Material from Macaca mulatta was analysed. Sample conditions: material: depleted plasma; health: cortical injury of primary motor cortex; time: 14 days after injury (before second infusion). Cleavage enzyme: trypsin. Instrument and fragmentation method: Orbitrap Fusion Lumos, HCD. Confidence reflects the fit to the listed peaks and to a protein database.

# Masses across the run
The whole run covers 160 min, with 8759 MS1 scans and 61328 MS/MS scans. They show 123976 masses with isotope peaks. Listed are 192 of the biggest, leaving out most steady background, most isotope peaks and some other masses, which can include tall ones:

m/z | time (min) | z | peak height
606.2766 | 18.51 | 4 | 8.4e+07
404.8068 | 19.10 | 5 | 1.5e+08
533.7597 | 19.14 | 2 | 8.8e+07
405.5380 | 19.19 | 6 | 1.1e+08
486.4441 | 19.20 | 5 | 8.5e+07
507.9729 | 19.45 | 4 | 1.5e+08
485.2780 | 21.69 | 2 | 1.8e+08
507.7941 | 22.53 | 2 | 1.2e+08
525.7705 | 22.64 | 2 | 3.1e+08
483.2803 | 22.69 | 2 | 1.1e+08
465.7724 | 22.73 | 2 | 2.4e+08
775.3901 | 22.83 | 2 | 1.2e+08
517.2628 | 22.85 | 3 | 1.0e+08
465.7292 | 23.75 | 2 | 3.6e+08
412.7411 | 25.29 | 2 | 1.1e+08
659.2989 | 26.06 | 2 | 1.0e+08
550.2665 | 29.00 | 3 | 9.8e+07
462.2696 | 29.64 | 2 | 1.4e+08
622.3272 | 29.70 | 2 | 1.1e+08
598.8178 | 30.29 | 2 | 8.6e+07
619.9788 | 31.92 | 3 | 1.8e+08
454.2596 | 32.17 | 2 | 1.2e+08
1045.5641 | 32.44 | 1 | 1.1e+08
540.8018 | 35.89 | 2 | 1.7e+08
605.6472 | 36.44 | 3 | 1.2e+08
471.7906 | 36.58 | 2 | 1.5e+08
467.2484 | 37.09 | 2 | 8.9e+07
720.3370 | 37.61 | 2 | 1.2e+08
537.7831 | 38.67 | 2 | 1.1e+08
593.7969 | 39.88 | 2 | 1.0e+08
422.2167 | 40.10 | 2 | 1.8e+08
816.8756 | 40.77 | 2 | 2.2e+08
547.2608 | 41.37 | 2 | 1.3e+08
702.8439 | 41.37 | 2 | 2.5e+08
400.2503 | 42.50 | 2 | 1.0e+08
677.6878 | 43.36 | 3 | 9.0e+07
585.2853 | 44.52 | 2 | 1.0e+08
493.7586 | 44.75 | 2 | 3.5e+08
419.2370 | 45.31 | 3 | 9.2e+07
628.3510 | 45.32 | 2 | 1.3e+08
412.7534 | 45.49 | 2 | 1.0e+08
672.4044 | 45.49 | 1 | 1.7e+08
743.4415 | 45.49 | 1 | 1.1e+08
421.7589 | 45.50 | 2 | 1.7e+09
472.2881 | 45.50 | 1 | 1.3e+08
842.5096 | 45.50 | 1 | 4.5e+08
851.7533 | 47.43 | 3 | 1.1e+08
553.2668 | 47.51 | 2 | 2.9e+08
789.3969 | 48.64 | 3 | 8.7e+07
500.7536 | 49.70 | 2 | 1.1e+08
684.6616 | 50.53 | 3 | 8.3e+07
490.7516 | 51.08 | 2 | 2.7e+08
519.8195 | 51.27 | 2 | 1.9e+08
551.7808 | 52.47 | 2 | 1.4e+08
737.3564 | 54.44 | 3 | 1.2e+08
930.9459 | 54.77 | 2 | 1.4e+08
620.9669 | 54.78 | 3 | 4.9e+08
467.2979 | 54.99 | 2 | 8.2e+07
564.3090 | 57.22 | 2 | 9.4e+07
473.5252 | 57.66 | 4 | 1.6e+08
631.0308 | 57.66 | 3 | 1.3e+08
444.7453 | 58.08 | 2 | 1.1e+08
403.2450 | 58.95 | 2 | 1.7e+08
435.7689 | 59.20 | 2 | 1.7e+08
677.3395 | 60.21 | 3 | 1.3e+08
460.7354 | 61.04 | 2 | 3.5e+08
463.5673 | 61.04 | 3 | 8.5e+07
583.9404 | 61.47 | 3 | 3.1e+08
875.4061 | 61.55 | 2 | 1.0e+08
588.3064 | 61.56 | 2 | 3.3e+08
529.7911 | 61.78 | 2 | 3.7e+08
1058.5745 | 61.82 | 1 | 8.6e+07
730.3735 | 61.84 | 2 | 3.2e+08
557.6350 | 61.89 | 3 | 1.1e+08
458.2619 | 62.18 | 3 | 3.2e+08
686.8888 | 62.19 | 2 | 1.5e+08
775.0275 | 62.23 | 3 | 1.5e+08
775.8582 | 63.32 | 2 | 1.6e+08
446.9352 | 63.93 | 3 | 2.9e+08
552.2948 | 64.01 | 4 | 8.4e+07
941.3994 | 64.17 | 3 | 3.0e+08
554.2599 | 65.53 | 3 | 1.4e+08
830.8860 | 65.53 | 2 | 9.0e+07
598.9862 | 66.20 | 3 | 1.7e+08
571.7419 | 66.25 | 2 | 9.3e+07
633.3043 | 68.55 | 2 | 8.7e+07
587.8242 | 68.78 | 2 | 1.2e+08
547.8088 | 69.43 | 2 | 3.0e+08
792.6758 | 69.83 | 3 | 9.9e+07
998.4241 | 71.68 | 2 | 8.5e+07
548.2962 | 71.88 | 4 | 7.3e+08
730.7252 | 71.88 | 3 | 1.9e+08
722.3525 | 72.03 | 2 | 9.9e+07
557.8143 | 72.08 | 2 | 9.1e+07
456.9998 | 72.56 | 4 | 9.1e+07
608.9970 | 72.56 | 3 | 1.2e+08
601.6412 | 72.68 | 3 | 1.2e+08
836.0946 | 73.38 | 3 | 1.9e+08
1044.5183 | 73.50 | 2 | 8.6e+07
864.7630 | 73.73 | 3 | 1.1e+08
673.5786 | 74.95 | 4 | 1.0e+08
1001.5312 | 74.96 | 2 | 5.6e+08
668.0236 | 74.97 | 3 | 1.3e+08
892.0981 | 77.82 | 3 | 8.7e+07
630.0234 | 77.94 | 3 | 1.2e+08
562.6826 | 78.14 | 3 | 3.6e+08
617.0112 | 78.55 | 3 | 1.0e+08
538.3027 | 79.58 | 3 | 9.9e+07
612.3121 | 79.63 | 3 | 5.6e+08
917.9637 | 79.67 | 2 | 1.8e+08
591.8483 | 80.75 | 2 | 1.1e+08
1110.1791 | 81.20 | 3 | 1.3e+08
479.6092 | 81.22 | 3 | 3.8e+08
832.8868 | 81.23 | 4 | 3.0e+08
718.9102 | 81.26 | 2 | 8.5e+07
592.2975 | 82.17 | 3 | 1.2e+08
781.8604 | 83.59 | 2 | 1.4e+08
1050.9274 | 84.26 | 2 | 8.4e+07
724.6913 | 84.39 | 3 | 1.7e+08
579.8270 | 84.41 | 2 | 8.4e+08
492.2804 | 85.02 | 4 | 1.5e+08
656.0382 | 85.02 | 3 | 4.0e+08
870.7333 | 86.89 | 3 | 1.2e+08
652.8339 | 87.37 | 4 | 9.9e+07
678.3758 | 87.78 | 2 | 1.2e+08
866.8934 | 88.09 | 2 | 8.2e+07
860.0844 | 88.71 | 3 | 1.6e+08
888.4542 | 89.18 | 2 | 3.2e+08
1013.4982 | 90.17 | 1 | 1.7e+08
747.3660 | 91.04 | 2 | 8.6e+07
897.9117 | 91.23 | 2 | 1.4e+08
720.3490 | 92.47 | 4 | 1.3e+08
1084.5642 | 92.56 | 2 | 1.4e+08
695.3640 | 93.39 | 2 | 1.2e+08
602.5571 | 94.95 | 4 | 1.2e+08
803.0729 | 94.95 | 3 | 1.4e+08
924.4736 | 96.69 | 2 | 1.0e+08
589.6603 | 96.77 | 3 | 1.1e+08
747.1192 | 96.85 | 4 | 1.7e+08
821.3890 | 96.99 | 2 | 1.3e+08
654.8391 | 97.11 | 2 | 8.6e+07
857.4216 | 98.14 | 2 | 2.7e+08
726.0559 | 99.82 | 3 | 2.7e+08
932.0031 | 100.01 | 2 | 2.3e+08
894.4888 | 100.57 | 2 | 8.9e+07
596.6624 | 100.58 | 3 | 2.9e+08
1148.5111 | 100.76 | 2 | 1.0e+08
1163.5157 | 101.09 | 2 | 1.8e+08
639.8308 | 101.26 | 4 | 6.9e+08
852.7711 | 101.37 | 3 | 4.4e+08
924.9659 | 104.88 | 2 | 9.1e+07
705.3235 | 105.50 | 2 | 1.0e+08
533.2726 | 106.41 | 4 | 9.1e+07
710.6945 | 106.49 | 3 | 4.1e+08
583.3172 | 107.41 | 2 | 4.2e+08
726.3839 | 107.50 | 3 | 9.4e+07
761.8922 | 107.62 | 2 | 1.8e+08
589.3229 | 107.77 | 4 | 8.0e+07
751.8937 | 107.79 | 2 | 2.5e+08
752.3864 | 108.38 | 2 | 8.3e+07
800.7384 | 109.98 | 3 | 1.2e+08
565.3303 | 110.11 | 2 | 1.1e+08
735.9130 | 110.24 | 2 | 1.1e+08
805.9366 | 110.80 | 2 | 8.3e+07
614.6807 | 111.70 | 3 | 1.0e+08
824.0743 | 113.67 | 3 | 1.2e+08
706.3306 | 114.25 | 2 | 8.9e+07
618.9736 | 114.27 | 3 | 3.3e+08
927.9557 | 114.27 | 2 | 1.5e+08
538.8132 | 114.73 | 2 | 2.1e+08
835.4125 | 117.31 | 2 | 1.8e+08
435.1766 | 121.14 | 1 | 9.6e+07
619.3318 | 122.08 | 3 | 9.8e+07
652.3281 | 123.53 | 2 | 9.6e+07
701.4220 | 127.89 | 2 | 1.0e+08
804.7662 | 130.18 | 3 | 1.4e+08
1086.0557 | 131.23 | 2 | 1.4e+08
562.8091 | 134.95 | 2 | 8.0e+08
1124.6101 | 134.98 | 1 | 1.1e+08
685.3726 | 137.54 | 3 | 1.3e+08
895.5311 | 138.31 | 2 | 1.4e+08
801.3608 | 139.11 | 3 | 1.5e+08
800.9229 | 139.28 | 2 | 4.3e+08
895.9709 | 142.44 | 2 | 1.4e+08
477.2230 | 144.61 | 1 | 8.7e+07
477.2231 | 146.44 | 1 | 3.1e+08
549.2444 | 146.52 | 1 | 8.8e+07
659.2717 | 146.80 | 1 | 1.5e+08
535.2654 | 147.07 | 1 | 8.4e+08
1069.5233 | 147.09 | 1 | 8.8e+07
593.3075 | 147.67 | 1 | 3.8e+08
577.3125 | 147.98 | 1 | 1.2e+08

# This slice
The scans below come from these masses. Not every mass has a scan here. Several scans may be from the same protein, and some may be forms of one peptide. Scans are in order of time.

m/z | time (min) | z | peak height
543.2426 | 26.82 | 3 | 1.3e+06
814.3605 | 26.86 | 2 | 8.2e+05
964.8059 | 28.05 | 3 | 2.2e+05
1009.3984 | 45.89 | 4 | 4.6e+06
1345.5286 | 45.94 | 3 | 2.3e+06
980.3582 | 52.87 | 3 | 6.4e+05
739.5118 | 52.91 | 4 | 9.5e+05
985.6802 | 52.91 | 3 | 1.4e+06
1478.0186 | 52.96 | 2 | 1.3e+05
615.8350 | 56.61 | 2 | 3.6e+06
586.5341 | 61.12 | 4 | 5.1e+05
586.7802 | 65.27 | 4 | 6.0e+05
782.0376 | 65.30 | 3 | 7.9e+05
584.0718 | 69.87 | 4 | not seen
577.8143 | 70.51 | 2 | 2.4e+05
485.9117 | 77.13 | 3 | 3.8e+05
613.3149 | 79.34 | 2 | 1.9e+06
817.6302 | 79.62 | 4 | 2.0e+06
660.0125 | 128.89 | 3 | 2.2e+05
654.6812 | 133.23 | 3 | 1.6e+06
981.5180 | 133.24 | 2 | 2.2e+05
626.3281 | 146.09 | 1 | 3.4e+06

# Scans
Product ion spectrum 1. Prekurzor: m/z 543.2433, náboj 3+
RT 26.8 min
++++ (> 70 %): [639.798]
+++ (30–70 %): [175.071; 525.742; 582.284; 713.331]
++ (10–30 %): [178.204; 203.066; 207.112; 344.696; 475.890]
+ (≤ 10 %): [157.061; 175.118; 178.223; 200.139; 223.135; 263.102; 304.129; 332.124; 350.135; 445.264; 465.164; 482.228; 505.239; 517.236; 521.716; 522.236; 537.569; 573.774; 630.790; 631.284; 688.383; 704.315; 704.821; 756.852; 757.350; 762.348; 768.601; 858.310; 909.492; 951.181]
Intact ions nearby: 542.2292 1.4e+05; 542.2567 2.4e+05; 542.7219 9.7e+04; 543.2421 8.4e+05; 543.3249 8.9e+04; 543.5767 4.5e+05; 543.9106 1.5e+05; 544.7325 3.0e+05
Best match: DSFDISC(cam)DKDNRR
Estimated confidence: firm, 99%
Source protein: Cathelicidin antimicrobial peptide (CAMP, Q9GLV5)
Peaks accounted for:
175.071: a2
175.118: y1
203.066: b2
223.135: y3++
263.102: internal FD
332.124: b3-H2O
344.696: y5++
350.135: b3
445.264: y3
465.164: b4
475.890: y11+++
482.228: y7++
517.236: y8-NH3++
525.742: y8++
537.569: precursor-NH3+++
573.774: y9-NH3++
582.284: y9++
630.790: y10-H2O++
631.284: y10-NH3++
639.798: y10++
688.383: y5
704.821: y11-NH3++
713.331: y11++
756.852: y12++
757.350: y12++ iso1

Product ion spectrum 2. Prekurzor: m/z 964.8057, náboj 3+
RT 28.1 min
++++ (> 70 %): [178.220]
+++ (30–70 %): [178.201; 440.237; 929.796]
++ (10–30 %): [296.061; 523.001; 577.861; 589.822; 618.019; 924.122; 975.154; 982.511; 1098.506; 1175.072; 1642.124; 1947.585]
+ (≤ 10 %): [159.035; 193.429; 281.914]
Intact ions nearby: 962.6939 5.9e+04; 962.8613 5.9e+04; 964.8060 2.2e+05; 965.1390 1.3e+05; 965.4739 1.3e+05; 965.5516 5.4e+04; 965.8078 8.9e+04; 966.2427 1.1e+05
Best match: unidentified

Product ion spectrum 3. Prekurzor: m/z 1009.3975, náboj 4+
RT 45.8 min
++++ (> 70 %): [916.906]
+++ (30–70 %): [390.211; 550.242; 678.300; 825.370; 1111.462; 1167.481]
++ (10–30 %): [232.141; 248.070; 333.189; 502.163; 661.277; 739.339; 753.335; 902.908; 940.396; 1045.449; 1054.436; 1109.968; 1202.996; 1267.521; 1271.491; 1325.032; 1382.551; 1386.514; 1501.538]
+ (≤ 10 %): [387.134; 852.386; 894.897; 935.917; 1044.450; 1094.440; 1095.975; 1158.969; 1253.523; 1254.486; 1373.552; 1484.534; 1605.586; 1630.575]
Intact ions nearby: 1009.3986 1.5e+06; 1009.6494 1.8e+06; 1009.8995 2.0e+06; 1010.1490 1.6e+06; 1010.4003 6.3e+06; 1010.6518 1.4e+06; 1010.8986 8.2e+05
Best match: SC(cam)TDAVGDRRQC(cam)VPTEPC(cam)EDAEDDC(cam)GNDFQC(cam)GTGR
Estimated confidence: firm, 99%
Source protein: Complement component C9 (C9, F7GRY2)
Peaks accounted for:
232.141: y2
248.070: b2
333.189: y3
387.134: internal EPC(cam)
390.211: y4
502.163: internal PC(cam)ED
550.242: y5
661.277: y6-NH3
678.300: y6
753.335: b13++
825.370: y7
852.386: b15++
916.906: b16++
940.396: y8
1045.449: b18++
1054.436: y9
1094.440: y10-NH3
1109.968: b19++
1111.462: y10
1158.969: b20-NH3++
1167.481: b20++
1202.996: b21++
1267.521: b22++
1271.491: y11
1325.032: b23++
1373.552: b24-H2O++
1382.551: b24++
1386.514: y12
1501.538: y13
1630.575: y14

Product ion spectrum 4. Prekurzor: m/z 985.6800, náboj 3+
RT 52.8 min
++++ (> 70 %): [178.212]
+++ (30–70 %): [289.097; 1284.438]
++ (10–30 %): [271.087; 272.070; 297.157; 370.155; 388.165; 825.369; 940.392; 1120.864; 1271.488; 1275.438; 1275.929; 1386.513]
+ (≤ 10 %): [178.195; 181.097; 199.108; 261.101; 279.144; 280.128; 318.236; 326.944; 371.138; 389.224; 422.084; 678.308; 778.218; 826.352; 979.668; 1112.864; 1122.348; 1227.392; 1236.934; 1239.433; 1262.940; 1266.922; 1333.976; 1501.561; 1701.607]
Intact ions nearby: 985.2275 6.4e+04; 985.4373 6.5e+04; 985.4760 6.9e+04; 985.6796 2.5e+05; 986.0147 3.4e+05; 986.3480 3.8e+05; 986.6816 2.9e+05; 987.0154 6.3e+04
Best match: QC(cam)VPTEPC(cam)EDAEDDC(cam)GNDFQC(cam)GTGR with a calcium ion in place of two protons (+37.947 Da) (unlocalised)
Estimated confidence: tentative, 40%
Source protein: Complement component C9 (C9, F7GRY2), if the peptide is right
Peaks accounted for:
181.097: internal PT-H2O
199.108: internal PT
261.101: a2
271.087: b2-H2O
272.070: b2-NH3
289.097: b2
370.155: b3-H2O
371.138: b3-NH3
388.165: b3
678.308: y6
825.369: y7
940.392: y8
979.668: precursor-H2O+++
1120.864: y19++
1122.348: b9-NH3
1227.392: y21-NH3++
1271.488: y11
1275.438: y22-H2O++
1275.929: y22-NH3++
1284.438: y22++
1333.976: y23++
1386.513: y12
1501.561: y13
1701.607: y15

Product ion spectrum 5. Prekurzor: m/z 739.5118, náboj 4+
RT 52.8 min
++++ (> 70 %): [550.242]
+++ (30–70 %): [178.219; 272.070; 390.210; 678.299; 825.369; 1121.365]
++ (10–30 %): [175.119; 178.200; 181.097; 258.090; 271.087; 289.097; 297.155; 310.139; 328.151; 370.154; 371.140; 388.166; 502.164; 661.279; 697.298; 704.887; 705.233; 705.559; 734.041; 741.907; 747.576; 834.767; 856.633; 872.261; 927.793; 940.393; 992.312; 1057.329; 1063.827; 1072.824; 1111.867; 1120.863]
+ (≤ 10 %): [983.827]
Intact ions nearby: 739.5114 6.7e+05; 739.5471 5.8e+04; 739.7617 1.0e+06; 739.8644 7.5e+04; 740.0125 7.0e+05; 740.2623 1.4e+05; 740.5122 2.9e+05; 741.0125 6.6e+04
Against scan 3, the neutral mass is about 1079.54 Da lighter. Recurring here: that scan's y4, y5, y6, y7 and y8.
Best match: QC(cam)VPTEPC(cam)EDAEDDC(cam)GNDFQC(cam)GTGR plus a calcium ion in place of two protons (+37.947 Da), site not determined
Estimated confidence: good, 90%
Source protein: Complement component C9 (C9, F7GRY2)
Peaks accounted for:
175.119: y1
258.090: internal PC(cam)
271.087: b2-H2O
272.070: b2-NH3
289.097: b2
310.139: internal PTE-H2O
328.151: internal PTE
370.154: b3-H2O
371.140: b3-NH3
388.166: b3
390.210: y4
502.164: internal PC(cam)ED
550.242: y5
661.279: y6-NH3
678.299: y6
697.298: b6-H2O
825.369: y7
834.767: y14++
927.793: y16++
940.393: y8
992.312: y17++
1063.827: y18-NH3++
1111.867: y19-H2O++
1120.863: y19++
1121.365: y19++ iso1

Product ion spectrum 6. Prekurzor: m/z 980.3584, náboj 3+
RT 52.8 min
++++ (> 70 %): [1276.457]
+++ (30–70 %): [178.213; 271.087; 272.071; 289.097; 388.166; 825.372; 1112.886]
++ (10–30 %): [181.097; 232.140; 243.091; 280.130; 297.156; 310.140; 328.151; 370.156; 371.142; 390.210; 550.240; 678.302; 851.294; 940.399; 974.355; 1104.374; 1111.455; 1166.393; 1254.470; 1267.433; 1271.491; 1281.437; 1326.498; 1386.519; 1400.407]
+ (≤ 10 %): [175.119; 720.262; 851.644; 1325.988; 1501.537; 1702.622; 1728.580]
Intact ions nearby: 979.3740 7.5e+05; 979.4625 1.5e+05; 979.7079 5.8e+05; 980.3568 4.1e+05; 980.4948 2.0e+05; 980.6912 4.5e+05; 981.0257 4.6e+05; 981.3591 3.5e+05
Compared with scan 5, the neutral mass is about 15.96 Da lighter. Recurring here: that scan's b2, b3, y1, y4, y5, y6, y7 and y8. Moved by the same mass, divided by the ion's charge: scan 5's y19++ to 1112.886.
Best match: QC(cam)VPTEPC(cam)EDAEDDC(cam)GNDFQC(cam)GTGR, carrying a sodium ion in place of a proton (+21.982 Da) at an undetermined site
Estimated confidence: good, 90%
Source protein: Complement component C9 (C9, F7GRY2)
Peaks accounted for:
175.119: y1
232.140: y2
271.087: b2-H2O
272.071: b2-NH3
289.097: b2
310.140: internal PTE-H2O
328.151: internal PTE
370.156: b3-H2O
371.142: b3-NH3
388.166: b3
390.210: y4
550.240: y5
678.302: y6
825.372: y7
940.399: y8
974.355: precursor-H2O+++
1104.374: y19-NH3++
1111.455: y10
1112.886: y19++
1254.470: y11-NH3
1271.491: y11
1276.457: y22++
1325.988: y23++
1326.498: y23++ iso1
1386.519: y12
1501.537: y13

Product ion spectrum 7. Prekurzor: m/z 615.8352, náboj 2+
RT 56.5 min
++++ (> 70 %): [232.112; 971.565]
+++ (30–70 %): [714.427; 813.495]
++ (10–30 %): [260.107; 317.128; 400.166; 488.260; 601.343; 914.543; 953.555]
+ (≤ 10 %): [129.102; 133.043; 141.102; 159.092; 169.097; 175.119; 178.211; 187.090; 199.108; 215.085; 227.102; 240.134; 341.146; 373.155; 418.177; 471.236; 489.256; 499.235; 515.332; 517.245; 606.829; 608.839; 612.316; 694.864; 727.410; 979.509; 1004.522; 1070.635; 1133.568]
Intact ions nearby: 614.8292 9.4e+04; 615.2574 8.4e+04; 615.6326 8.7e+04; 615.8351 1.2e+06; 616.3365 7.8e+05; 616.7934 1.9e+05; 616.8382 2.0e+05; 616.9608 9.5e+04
Best match: C(cam)VGTVILNQAR
Estimated confidence: firm, 99%
Source protein: Cathelicidin antimicrobial peptide (CAMP, Q9GLV5)
Peaks accounted for:
133.043: a1
175.119: y1
232.112: a2
260.107: b2
317.128: b3
400.166: b4-H2O
418.177: b4
471.236: y4-NH3
488.260: y4
499.235: b5-H2O
517.245: b5
601.343: y5
606.829: precursor-H2O++
612.316: b6-H2O
714.427: y6
813.495: y7
914.543: y8
953.555: y9-H2O
971.565: y9
1070.635: y10

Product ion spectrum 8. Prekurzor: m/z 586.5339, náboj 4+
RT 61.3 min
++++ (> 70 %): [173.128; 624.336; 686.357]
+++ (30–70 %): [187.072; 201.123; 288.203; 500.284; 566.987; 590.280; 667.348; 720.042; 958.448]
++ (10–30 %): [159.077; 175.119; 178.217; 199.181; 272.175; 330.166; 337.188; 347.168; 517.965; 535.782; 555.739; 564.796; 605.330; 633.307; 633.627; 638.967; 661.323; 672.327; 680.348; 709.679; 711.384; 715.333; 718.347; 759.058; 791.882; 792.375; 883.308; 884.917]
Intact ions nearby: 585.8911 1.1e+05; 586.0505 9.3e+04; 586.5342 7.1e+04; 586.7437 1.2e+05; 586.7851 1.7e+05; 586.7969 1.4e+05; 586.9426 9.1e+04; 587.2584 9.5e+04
Best match: SIEVFGQFNGKSC(cam)TDAVGDRR
Estimated confidence: good, 90%
Source protein: Complement component C9 (C9, F7GRY2)
Peaks accounted for:
173.128: a2
175.119: y1
201.123: b2
330.166: b3
337.188: y6++
638.967: y17+++
661.323: y12++
718.347: y13++
791.882: y14++

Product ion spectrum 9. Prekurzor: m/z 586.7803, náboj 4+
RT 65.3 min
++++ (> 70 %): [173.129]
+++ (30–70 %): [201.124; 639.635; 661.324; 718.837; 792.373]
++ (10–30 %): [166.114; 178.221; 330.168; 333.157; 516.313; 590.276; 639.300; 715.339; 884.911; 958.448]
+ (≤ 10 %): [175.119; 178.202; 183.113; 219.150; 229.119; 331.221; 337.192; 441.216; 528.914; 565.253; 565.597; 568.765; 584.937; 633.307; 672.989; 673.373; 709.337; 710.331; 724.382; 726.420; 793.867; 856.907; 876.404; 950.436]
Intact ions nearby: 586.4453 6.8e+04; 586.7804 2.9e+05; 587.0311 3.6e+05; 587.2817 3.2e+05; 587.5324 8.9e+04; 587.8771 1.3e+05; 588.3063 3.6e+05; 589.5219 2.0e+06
Compared with scan 8, this peptide measures about 0.99 Da heavier. Shared peaks include that scan's b2, b3, y1, y6++ and y12++. Shifted by that mass, divided by the ion's charge: that scan's y13++ to 718.837, y14++ to 792.373, y17+++ to 639.300.
Best match: SIEVFGQFN(deam)GKSC(cam)TDAVGDRR
Estimated confidence: firm, 98%
Source protein: Complement component C9 (C9, F7GRY2)
Peaks accounted for:
166.114: y2++
173.129: a2
175.119: y1
183.113: b2-H2O
201.124: b2
229.119: internal EV
330.168: b3
331.221: y2
333.157: internal FGQ
337.192: y6++
441.216: y12+++
568.765: y10++
590.276: y16+++
639.300: y17+++
639.635: y17+++ iso1
661.324: y12++
673.373: y6
710.331: y13-NH3++
715.339: y19+++
718.837: y13++
792.373: y14++
876.404: y16-NH3++
884.911: y16++
958.448: y17++

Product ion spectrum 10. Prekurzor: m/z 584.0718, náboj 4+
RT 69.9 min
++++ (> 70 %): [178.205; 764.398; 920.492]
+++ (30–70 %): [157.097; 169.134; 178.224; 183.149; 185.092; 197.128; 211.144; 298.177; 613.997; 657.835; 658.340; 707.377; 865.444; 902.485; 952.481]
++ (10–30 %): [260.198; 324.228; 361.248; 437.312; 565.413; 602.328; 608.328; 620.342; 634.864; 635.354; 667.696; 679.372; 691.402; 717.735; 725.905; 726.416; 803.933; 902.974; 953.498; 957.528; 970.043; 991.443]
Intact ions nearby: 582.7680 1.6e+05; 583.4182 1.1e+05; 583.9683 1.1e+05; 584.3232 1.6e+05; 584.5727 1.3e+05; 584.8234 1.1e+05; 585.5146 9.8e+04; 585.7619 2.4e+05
Best match: SPLPVPHTRPVSLSTGSC(cam)VTIK
Estimated confidence: firm, 99%
Source protein: Galectin (LGALS17C, C4XVA1)
Peaks accounted for:
157.097: a2
169.134: internal PV-CO
183.149: internal PL-CO
185.092: b2
197.128: internal PV
211.144: internal PL
260.198: y2
298.177: b3
361.248: y3
602.328: y5-H2O
613.997: y17+++
620.342: y5
634.864: b12++
658.340: b19+++
679.372: y19+++
691.402: b13++
707.377: y6
725.905: b14-H2O++
764.398: y7
865.444: y8
920.492: y17++
952.481: y9

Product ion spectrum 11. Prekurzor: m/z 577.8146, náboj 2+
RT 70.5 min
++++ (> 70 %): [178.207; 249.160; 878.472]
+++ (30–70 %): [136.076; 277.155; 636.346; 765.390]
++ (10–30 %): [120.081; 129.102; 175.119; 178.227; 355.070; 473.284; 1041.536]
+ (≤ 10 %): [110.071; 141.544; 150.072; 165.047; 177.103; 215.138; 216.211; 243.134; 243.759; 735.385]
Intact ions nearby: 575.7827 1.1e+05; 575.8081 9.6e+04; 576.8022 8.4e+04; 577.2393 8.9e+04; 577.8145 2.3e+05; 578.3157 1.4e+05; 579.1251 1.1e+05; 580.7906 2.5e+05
Best match: LYIEYGIQR
Estimated confidence: firm, 99%
Source protein: Interleukin-1 receptor accessory protein (IL1RAP, P59822)
Peaks accounted for:
136.076: immonium Y
175.119: y1
215.138: internal IE-CO
243.134: internal IE
249.160: a2
277.155: b2
473.284: y4
636.346: y5
765.390: y6
878.472: y7
1041.536: y8

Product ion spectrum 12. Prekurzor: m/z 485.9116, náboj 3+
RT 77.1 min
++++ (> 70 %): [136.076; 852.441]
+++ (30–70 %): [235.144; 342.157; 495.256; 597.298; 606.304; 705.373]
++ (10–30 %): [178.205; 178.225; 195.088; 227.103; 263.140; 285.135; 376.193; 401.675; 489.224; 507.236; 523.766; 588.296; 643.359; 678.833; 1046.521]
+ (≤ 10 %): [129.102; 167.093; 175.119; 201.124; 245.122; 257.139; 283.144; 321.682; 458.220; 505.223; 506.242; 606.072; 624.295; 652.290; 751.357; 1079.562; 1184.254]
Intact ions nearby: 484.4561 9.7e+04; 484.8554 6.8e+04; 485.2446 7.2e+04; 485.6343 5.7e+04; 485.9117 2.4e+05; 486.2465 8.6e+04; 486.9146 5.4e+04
Best match: VYFGHFVVMNSR
Estimated confidence: firm, 99%
Source protein: Galectin (LGALS17C, C4XVA1)
Peaks accounted for:
136.076: immonium Y
167.093: internal GH-CO
175.119: y1
195.088: internal GH
235.144: a2
245.122: y2-NH3
257.139: internal HF-CO
263.140: b2
285.135: internal HF
342.157: internal FGH
376.193: y3
489.224: y4-H2O
495.256: y8++
505.223: internal YFGH
507.236: y4
523.766: y9++
588.296: y5-H2O
597.298: y10++
606.304: y5
678.833: y11++
705.373: y6
751.357: b6
852.441: y7
1046.521: y9

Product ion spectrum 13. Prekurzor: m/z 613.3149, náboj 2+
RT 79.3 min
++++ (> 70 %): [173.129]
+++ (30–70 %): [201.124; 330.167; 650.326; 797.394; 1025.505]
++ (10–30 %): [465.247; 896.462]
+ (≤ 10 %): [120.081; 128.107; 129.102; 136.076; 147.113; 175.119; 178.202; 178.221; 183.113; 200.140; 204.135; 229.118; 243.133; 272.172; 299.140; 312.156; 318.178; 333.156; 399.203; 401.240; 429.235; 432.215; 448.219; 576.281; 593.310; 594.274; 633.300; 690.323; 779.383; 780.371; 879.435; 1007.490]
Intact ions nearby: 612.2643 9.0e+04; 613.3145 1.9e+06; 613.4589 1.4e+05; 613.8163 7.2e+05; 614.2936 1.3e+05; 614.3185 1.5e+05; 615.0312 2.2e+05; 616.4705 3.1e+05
Against scan 9, the neutral mass is about 1118.48 Da lighter. Shared peaks include scan 9's b2 and b3. Shifted by that mass, divided by the ion's charge: that scan's y17++ to 399.203 (y7++ here).
Best match: SIEVFGQFNGK
Estimated confidence: firm, 99%
Source protein: Complement component C9 (C9, F7GRY2)
Peaks accounted for:
120.081: immonium F
129.102: y1-H2O
147.113: y1
173.129: a2
183.113: b2-H2O
201.124: b2
204.135: y2
229.118: internal EV
243.133: internal IE
312.156: b3-H2O
318.178: y3
330.167: b3
333.156: internal FGQ
399.203: y7++
401.240: a4
429.235: b4
448.219: y4-NH3
465.247: y4
576.281: y5-NH3
593.310: y5
633.300: y6-NH3
650.326: y6
780.371: y7-NH3
797.394: y7
879.435: y8-NH3
896.462: y8
1007.490: y9-H2O
1025.505: y9

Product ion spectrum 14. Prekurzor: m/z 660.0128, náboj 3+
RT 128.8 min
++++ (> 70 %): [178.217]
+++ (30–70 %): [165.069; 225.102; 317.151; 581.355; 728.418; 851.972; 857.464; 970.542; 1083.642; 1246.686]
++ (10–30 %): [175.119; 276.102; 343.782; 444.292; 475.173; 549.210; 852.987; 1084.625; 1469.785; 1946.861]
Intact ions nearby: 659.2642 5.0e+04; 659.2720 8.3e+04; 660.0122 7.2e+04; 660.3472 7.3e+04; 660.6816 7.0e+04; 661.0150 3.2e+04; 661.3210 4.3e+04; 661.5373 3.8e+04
Best match: M(ox)QSGLQAYLLEFHGLVR
Estimated confidence: firm, 99%
Source protein: Endothelial protein C receptor (PROCR, A0A5F7ZJY1)
Peaks accounted for:
175.119: y1
276.102: b2
444.292: y4
581.355: y5
728.418: y6
851.972: y15++
857.464: y7
970.542: y8
1083.642: y9
1246.686: y10

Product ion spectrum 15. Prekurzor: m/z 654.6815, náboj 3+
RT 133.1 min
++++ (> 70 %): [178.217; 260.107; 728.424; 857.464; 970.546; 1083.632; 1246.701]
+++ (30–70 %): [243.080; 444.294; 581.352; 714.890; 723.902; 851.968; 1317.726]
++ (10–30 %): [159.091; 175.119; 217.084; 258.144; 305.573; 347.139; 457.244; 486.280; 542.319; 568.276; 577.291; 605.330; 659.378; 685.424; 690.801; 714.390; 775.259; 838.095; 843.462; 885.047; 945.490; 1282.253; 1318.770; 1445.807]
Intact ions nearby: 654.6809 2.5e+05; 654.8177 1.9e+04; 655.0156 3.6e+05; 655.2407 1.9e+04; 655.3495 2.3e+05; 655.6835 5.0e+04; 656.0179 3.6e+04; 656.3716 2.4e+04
Relative to scan 14, this peptide measures about 15.99 Da lighter. Recurring here: scan 14's y4, y5, y6, y7, y8, y9, y10 and y15++. Moved by the same mass: that scan's b2 to 260.107.
Best match: MQSGLQAYLLEFHGLVR
Estimated confidence: firm, 99%
Source protein: Endothelial protein C receptor (PROCR, A0A5F7ZJY1)
Peaks accounted for:
175.119: y1
243.080: b2-NH3
258.144: internal SGL
260.107: b2
347.139: b3
444.294: y4
542.319: y9++
581.352: y5
714.390: y12-H2O++
714.890: y12-NH3++
728.424: y6
843.462: y15-NH3++
851.968: y15++
857.464: y7
970.546: y8
1083.632: y9
1246.701: y10
1317.726: y11
1445.807: y12

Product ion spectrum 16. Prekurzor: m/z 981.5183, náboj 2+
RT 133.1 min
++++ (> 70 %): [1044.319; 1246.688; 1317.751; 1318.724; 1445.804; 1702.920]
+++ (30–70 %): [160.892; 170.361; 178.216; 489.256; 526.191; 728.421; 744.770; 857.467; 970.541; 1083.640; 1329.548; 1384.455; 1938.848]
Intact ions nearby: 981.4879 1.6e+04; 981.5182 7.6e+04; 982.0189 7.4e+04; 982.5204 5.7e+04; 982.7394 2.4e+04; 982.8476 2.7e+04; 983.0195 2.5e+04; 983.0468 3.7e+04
The same neutral mass as scan 15, at another charge and at about the same time. The peaks in common include that scan's y6, y7, y8, y9, y10, y11 and y12.
Best match: MQSGLQAYLLEFHGLVR
Estimated confidence: firm, 99%
Source protein: Endothelial protein C receptor (PROCR, A0A5F7ZJY1)
Peaks accounted for:
728.421: y6
857.467: y7
970.541: y8
1083.640: y9
1246.688: y10
1317.751: y11
1445.804: y12
1702.920: y15

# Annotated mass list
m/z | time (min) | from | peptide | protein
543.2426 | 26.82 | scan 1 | DSFDISC(cam)DKDNRR | CAMP
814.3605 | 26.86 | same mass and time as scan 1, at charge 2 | DSFDISC(cam)DKDNRR | CAMP
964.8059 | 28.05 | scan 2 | unknown | -
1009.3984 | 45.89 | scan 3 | SC(cam)TDAVGDRRQC(cam)VPTEPC(cam)EDAEDDC(cam)GNDFQC(cam)GTGR | Complement component C9 (F7GRY2)
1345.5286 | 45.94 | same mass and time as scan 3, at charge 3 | SC(cam)TDAVGDRRQC(cam)VPTEPC(cam)EDAEDDC(cam)GNDFQC(cam)GTGR | Complement component C9 (F7GRY2)
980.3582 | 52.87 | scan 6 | QC(cam)VPTEPC(cam)EDAEDDC(cam)GNDFQC(cam)GTGR plus a sodium ion in place of a proton (+21.982 Da), site not determined | Complement component C9 (F7GRY2)
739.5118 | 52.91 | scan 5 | QC(cam)VPTEPC(cam)EDAEDDC(cam)GNDFQC(cam)GTGR with a calcium ion in place of two protons (+37.947 Da) (unlocalised) | Complement component C9 (F7GRY2)
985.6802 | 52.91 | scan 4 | QC(cam)VPTEPC(cam)EDAEDDC(cam)GNDFQC(cam)GTGR and a calcium ion in place of two protons (+37.947 Da), position not fixed by the fragments (only a guess) | Complement component C9 (F7GRY2), if the peptide is right
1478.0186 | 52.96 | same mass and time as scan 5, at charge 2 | QC(cam)VPTEPC(cam)EDAEDDC(cam)GNDFQC(cam)GTGR with a calcium ion in place of two protons (+37.947 Da); the site is not settled | Complement component C9 (F7GRY2)
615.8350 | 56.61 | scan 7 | C(cam)VGTVILNQAR | CAMP
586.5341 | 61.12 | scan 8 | SIEVFGQFNGKSC(cam)TDAVGDRR | Complement component C9 (F7GRY2)
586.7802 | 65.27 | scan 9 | SIEVFGQFN(deam)GKSC(cam)TDAVGDRR | Complement component C9 (F7GRY2)
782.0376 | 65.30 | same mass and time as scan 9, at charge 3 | SIEVFGQFN(deam)GKSC(cam)TDAVGDRR | Complement component C9 (F7GRY2)
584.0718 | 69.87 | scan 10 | SPLPVPHTRPVSLSTGSC(cam)VTIK | LGALS17C
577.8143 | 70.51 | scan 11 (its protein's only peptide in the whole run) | LYIEYGIQR | IL1RAP (rests on one peptide)
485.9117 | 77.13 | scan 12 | VYFGHFVVMNSR | LGALS17C
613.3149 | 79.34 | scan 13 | SIEVFGQFNGK | Complement component C9 (F7GRY2)
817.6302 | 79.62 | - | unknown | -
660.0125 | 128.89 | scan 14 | M(ox)QSGLQAYLLEFHGLVR | PROCR
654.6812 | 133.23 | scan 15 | MQSGLQAYLLEFHGLVR | PROCR
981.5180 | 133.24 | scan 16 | MQSGLQAYLLEFHGLVR | PROCR
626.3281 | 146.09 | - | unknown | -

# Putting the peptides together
- Scans 1 and 7: 2 peptides of Cathelicidin antimicrobial peptide (CAMP, Q9GLV5). These scans cover residues 108-131 of its 170 residues.
- Scans 3, 5, 6, 8, 9 and 13: 4 peptides of Complement component C9 (C9, F7GRY2). These scans cover residues 66-111 of its 561 residues. Scan 4 may belong here too.
- Scans 10 and 12: 2 peptides of Galectin (LGALS17C, C4XVA1). These scans cover residues 2-23 and 56-67 of its 139 residues.